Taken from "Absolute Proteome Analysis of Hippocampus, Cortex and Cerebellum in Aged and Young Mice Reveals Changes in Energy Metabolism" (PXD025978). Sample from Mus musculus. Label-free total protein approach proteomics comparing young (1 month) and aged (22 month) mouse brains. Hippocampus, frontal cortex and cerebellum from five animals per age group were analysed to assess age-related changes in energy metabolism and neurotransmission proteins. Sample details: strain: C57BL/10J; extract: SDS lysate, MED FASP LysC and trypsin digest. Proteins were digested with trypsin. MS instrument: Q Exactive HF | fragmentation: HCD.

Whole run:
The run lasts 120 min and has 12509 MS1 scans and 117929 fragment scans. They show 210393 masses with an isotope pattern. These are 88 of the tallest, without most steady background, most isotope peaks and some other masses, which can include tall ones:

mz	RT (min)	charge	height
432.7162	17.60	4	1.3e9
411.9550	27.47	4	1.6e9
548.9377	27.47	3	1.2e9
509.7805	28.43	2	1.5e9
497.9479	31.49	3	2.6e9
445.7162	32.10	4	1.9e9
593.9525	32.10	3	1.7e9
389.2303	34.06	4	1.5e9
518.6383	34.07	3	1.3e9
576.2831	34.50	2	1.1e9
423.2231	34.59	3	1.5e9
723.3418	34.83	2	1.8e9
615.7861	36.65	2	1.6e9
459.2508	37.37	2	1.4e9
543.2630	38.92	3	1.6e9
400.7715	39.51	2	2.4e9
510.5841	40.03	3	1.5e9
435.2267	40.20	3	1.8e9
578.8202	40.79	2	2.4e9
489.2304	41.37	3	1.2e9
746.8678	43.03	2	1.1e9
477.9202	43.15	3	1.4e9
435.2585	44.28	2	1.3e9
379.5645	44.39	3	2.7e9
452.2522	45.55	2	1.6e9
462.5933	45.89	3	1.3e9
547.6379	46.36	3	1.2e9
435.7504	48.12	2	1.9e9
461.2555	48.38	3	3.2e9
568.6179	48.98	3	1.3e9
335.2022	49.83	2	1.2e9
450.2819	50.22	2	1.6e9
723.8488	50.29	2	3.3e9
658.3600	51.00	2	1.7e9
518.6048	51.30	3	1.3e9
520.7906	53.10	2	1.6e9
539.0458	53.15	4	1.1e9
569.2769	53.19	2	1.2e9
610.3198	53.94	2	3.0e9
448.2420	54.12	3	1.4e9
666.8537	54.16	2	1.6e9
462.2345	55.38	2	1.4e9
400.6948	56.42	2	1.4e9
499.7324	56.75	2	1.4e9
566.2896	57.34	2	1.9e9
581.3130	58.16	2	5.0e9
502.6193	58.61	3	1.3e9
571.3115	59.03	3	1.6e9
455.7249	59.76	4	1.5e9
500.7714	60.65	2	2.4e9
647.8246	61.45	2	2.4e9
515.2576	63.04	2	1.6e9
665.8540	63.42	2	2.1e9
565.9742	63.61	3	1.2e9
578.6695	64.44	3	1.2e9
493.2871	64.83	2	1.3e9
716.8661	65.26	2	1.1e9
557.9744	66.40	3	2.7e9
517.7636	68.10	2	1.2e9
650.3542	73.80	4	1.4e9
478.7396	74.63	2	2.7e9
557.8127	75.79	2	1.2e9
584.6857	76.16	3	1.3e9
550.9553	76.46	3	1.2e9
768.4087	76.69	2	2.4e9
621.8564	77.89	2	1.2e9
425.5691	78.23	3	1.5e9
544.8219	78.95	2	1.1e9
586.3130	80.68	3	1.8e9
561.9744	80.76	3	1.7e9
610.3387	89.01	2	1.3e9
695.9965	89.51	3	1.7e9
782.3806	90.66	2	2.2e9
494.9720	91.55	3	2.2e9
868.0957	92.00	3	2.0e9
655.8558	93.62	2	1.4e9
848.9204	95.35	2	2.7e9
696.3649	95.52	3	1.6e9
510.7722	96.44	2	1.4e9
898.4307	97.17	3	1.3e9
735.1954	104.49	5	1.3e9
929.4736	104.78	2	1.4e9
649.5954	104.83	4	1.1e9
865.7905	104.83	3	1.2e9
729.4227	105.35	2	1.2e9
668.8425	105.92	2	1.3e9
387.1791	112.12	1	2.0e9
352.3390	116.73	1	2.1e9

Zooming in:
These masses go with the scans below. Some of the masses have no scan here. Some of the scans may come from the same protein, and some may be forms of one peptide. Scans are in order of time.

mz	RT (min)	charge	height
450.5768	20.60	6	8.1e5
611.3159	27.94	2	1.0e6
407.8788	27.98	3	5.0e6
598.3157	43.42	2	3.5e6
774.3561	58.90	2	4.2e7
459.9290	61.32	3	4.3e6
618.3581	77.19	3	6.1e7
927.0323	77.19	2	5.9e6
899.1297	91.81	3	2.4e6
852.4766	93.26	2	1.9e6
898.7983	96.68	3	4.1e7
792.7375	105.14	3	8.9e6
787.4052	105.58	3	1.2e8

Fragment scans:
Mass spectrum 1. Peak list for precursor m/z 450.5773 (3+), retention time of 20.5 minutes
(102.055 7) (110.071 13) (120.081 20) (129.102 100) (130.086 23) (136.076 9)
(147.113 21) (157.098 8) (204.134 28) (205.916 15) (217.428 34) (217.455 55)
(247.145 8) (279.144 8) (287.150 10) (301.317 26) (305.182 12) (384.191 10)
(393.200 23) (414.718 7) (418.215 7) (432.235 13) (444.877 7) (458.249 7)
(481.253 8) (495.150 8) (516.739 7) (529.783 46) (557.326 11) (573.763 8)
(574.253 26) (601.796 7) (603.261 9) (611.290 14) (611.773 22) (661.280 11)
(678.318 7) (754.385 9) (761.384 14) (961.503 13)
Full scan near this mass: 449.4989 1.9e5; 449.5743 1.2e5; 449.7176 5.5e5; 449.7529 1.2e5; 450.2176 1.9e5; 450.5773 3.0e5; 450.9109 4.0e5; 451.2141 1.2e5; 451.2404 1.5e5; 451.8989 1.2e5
Candidates:
- KYPSLANRN(deam)GTK	80%
- KYPSLAN(deam)RNGTK	5%
From: Dynamin-1-like protein (Dnm1l, Q8K1M6)
Peaks accounted for, assuming the first: y1-H2O 129.102, y10^2 529.783, y1-NH3 130.086, y1 147.113, y7 761.384, y9 961.503, y3 305.182, Y immonium 136.076, y9^2 481.253

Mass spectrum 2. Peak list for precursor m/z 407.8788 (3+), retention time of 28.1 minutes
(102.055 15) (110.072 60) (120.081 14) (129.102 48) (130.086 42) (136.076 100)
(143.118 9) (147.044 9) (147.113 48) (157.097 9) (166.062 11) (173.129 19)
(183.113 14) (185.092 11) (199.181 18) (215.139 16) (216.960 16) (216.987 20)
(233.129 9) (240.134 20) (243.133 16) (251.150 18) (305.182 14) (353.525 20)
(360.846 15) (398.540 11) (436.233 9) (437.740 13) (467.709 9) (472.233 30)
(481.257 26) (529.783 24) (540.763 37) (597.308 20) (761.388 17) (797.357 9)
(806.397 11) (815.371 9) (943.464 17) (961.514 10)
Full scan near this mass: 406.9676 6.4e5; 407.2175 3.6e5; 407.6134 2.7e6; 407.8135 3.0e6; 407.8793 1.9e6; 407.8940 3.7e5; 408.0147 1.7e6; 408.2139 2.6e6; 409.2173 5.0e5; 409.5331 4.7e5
Candidates:
- YPSLANRN(deam)GTK	90%
- YPSLAN(deam)RNGTK	5%
From: Dynamin-1-like protein (Dnm1l, Q8K1M6)
Peaks accounted for, assuming the first: Y immonium 136.076, y1-H2O 129.102, y1 147.113, y1-NH3 130.086, y9^2 481.257, y10^2 529.783, y10^3 353.525, y7 761.388, y3 305.182, y8^2 437.740, y9 961.514, a2 233.129

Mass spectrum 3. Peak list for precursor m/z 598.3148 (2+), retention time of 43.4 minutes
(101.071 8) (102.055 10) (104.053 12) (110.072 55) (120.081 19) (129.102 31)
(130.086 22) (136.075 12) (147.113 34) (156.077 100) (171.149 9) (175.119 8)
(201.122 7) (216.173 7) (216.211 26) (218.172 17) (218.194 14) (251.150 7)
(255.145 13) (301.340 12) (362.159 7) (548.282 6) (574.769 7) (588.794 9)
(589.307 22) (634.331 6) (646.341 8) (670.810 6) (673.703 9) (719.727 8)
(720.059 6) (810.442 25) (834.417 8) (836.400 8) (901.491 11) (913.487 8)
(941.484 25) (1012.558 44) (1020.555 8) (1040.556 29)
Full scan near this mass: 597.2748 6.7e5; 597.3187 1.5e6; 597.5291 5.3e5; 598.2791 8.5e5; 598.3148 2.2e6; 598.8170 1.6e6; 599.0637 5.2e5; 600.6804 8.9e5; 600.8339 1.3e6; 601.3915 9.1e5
Candidates:
- RLPVTNEMVH	55%
- anything else	45%
From: Dynamin-1-like protein (Dnm1l, Q8K1M6), if the peptide is right
Peaks accounted for: y1 156.077, H immonium 110.072, a9 1012.558, b9 1040.556, b7 810.442, b8 941.484, p-H2O^2 589.307, y2 255.145, M immonium 104.053, E immonium 102.055, a8 913.487, internal VT 201.122

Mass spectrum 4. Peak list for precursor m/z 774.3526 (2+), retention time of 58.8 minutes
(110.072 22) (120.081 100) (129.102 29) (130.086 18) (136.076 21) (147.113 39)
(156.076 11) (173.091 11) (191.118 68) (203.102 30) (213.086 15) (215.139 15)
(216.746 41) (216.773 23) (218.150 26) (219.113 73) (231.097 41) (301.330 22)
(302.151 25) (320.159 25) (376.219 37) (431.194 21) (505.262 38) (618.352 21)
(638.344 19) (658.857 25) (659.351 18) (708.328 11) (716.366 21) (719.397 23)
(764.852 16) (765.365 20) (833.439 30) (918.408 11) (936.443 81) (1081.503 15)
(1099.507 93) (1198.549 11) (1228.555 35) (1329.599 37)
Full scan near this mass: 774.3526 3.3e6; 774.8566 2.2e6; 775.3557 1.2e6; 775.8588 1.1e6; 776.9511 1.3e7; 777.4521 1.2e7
Candidates:
- FATEYCNTIEGTAK	99%
From: Dynamin-1-like protein (Dnm1l, Q8K1M6)
Peaks accounted for: F immonium 120.081, y10 1099.507, y9 936.443, b2 219.113, a2 191.118, internal TE 231.097, y1 147.113, y5 505.262, y12 1329.599, y4 376.219, y11 1228.555, internal TE-CO 203.102, y8 833.439, y1-H2O 129.102, y2 218.150, b3 320.159, b3-H2O 302.151, y7 719.397, y6 618.352, Y immonium 136.076, b4-H2O 431.194, y1-NH3 130.086, internal TI 215.139, internal TE-H2O 213.086, y10-H2O 1081.503, internal AT 173.091

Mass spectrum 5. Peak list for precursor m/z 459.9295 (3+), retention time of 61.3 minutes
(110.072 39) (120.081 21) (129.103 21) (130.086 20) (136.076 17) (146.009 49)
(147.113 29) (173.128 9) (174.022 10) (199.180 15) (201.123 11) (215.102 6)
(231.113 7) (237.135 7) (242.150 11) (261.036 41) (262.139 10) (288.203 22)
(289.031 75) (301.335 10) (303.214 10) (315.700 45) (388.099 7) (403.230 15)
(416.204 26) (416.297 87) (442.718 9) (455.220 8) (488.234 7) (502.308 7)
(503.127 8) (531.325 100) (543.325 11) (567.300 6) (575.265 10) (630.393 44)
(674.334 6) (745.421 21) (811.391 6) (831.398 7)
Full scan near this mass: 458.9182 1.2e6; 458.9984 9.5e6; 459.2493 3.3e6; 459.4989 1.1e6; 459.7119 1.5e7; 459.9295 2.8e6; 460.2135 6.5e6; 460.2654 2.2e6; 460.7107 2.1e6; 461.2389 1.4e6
Candidates:
- ILQLVHVSPEDK	95%
From: Dynamin-1-like protein (Dnm1l, Q8K1M6)
Peaks accounted for: H immonium 110.072, y1 147.113, y1-H2O 129.103, y1-NH3 130.086, a2 199.180, y2 262.139, y5 575.265, y4 488.234, y7 811.391, y10-H2O^2 567.300, y6 674.334

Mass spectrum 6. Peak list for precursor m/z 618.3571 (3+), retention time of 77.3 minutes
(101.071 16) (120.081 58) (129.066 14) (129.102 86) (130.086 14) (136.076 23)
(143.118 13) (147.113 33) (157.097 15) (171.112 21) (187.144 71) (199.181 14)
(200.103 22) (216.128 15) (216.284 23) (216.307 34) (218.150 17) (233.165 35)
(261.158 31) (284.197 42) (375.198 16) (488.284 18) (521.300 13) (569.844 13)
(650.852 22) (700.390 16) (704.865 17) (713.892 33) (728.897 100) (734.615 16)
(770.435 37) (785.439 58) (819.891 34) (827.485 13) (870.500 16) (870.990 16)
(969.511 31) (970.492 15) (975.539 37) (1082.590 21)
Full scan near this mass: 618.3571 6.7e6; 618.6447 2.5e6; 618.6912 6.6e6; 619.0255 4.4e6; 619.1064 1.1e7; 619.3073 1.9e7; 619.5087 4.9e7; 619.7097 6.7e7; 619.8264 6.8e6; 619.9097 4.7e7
Candidates:
- LGIIGVVNRSQLDINNK	99%
From: Dynamin-1-like protein (Dnm1l, Q8K1M6)
Peaks accounted for: y13^2 728.897, y1-H2O 129.102, y14^2 785.439, b3 284.197, y1 147.113, y2 261.158, y11^2 650.852, b2 171.112, y4 488.284, y16^2 870.500, y3 375.198, y12^2 700.390, Q immonium 101.071, y1-NH3 130.086, a2 143.118

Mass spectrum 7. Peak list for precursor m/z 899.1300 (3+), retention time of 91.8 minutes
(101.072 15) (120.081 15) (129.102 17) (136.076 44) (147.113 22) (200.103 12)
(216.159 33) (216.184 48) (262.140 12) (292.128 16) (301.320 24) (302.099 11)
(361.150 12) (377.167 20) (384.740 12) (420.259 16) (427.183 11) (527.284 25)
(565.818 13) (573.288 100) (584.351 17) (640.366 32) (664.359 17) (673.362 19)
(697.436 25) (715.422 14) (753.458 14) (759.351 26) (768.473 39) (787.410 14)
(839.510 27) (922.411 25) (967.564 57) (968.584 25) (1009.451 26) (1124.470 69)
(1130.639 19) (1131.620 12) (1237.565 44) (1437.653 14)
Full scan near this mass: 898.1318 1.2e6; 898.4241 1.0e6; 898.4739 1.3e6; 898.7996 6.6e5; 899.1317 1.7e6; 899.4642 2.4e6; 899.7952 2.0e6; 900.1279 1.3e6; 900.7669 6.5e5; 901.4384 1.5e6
Candidates:
- TRINVLAAQYQSLLN(deam)SYGEPVDDK	90%
From: Dynamin-1-like protein (Dnm1l, Q8K1M6)
Peaks accounted for: y5 573.288, y10 1124.470, b9 967.564, Y immonium 136.076, y11 1237.565, b7 768.473, b8 839.510, y9 1009.451, y7 759.351, y8 922.411, b6 697.436, y1 147.113, y3 377.167, b12^2 673.362, b10 1130.639, b12-H2O^2 664.359, y1-H2O 129.102, b5 584.351, internal QY 292.128, b8^2 420.259, Q immonium 101.072, b10^2 565.818, y2 262.140, b7^2 384.740, internal AQ 200.103, internal PVDD 427.183

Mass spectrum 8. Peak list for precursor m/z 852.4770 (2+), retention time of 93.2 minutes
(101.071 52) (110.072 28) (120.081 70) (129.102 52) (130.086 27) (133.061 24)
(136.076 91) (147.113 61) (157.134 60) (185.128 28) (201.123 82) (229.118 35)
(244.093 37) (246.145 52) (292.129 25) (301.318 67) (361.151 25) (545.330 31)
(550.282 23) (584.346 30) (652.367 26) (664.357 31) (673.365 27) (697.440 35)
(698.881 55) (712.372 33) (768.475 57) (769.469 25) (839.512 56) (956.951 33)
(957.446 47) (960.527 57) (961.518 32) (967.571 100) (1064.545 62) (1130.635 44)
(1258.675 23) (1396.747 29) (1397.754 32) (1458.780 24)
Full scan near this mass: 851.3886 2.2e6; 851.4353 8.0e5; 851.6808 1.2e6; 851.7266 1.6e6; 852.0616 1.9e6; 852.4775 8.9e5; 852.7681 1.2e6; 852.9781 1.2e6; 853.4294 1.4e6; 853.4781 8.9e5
Against scan 7, the neutral mass is about 991.43 Da lighter. Recurring here: that scan's b5, b6, b7, b8, b9, b10 and b12^2.
Candidates:
- TRINVLAAQYQSLLN	99%
From: Dynamin-1-like protein (Dnm1l, Q8K1M6)
Peaks accounted for: b9 967.571, Y immonium 136.076, b7 768.475, b8 839.512, y2 246.145, Q immonium 101.071, b10 1130.635, y2-NH3 229.118, b6 697.440, b12-H2O^2 664.357, b5 584.346, b12^2 673.365, y1 133.061

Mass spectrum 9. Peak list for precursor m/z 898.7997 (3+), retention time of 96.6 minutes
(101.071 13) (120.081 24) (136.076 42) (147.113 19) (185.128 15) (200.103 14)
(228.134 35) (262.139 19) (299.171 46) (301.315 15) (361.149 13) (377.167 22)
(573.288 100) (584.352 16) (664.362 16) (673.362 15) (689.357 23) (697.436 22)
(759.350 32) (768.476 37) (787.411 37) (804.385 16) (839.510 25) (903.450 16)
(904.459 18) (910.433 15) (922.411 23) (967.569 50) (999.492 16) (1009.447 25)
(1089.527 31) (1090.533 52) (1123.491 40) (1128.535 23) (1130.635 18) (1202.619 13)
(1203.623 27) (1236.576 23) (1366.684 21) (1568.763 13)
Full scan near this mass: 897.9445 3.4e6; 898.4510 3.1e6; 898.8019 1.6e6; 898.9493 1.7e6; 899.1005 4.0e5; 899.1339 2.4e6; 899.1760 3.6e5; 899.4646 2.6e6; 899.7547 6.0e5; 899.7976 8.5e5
Against scan 7, the neutral mass is about 0.99 Da lighter. Recurring here: scan 7's b12^2, y1, y2, y3, y5, y7, y8 and y9. Moved by the same mass: scan 7's y10 to 1123.491, y11 to 1236.576.
Candidates:
- TRINVLAAQYQSLLNSYGEPVDDK	99%
From: Dynamin-1-like protein (Dnm1l, Q8K1M6)
Peaks accounted for: y5 573.288, b9 967.569, Y immonium 136.076, y10 1123.491, b7 768.476, y7 759.350, b8 839.510, y9 1009.447, y8 922.411, y11 1236.576, y3 377.167, b6 697.436, y1 147.113, y2 262.139, b10 1130.635, b5 584.352, b12-H2O^2 664.362, internal LA 185.128, b12^2 673.362, internal AQ 200.103, Q immonium 101.071
Likely interfering peptide: VQAMYIWVDGTGEGLR [z=2] - b2 228.134, b3 299.171, y7 689.357, y8 804.385, y9 903.450, y10 1089.527, y11 1202.619

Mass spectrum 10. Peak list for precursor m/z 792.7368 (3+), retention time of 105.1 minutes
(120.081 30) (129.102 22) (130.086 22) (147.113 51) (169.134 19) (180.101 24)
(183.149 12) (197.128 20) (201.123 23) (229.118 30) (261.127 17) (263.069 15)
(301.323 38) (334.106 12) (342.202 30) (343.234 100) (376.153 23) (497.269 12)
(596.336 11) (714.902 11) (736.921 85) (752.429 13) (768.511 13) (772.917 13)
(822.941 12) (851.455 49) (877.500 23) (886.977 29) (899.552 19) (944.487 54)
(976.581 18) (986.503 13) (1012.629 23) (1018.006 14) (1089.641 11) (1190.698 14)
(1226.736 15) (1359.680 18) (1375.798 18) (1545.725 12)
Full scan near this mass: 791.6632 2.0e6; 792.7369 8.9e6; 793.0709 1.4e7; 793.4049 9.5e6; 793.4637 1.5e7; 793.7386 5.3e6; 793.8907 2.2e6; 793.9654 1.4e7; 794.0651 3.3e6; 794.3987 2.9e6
Candidates:
- LDLM(ox)DAGTDAMDVLMGRVIPVK	99%
From: Dynamin-1-like protein (Dnm1l, Q8K1M6)
Peaks accounted for: y3 343.234, y18^2 944.487, y1 147.113, y16^2 851.455, b2 229.118, b3 342.202, y17^2 886.977, a2 201.123, y9 1012.629, internal DLM(ox) 376.153, y1-NH3 130.086, y1-H2O 129.102, internal PV 197.128, internal PV-CO 169.134, y8 899.552, internal LM(ox) 261.127, y11 1226.736, internal M(ox)D 263.069, y19^2 1018.006, y7 768.511, y15^2 822.941, internal M(ox)DA 334.106, y13^2 714.902

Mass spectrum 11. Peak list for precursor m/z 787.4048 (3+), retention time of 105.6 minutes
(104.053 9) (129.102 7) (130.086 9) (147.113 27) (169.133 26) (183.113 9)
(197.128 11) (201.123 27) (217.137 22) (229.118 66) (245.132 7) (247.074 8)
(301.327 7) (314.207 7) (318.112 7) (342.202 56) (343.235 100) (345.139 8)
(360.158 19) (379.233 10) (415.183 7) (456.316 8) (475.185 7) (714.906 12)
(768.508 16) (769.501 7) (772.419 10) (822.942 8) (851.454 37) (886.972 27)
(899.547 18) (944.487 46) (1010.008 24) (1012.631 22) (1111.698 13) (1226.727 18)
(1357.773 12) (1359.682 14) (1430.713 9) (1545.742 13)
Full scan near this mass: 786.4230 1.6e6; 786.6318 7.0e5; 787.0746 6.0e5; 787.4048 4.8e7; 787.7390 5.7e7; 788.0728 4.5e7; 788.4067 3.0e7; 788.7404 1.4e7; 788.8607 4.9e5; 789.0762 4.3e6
Compared with scan 10, the neutral mass is about 16.00 Da lighter. The peaks in common include scan 10's y8, y9, y11, y13^2, y15^2, y16^2, y17^2 and y18^2. Moved by the same mass, divided by the ion's charge: that scan's y19^2 to 1010.008.
Candidates:
- LDLMDAGTDAMDVLMGRVIPVK	99%
From: Dynamin-1-like protein (Dnm1l, Q8K1M6)
Peaks accounted for: y3 343.235, b2 229.118, b3 342.202, y18^2 944.487, y16^2 851.454, y1 147.113, a2 201.123, y17^2 886.972, internal PV-CO 169.133, y19^2 1010.008, y9 1012.631, internal LM-CO 217.137, internal DLM 360.158, y8 899.547, y11 1226.727, y7 768.508, y10 1111.698, y13^2 714.906, y12 1357.773, internal PV 197.128, y14^2 772.419, y1-NH3 130.086, M immonium 104.053, internal DAGT 345.139, y15^2 822.942, internal MD 247.074, y4 456.316, y1-H2O 129.102, internal LM 245.132, internal DLMD 475.185, a3 314.207, internal MDA 318.112

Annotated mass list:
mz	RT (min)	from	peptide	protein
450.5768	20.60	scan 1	KYPSLANRN(deam)GTK (site uncertain)	Dnm1l
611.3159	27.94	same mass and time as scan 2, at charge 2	YPSLANRN(deam)GTK (site uncertain)	Dnm1l
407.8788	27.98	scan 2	YPSLANRN(deam)GTK (site uncertain)	Dnm1l
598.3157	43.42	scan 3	RLPVTNEMVH (uncertain)	Dnm1l, if the peptide is right
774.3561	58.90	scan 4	FATEYCNTIEGTAK	Dnm1l
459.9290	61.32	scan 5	ILQLVHVSPEDK	Dnm1l
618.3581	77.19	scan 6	LGIIGVVNRSQLDINNK	Dnm1l
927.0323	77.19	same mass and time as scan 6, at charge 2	LGIIGVVNRSQLDINNK	Dnm1l
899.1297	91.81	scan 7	TRINVLAAQYQSLLN(deam)SYGEPVDDK	Dnm1l
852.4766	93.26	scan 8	TRINVLAAQYQSLLN	Dnm1l
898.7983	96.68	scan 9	TRINVLAAQYQSLLNSYGEPVDDK	Dnm1l
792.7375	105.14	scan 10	LDLM(ox)DAGTDAMDVLMGRVIPVK	Dnm1l
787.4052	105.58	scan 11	LDLMDAGTDAMDVLMGRVIPVK	Dnm1l

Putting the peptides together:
- Scans 1, 2, 4, 5, 6, 7, 8, 9, 10 and 11: 8 peptides of Dynamin-1-like protein (Dnm1l, Q8K1M6). These scans cover residues 64-75, 217-255, 272-283, 306-329 and 340-353 of its 736 residues. Scan 3 may belong here too.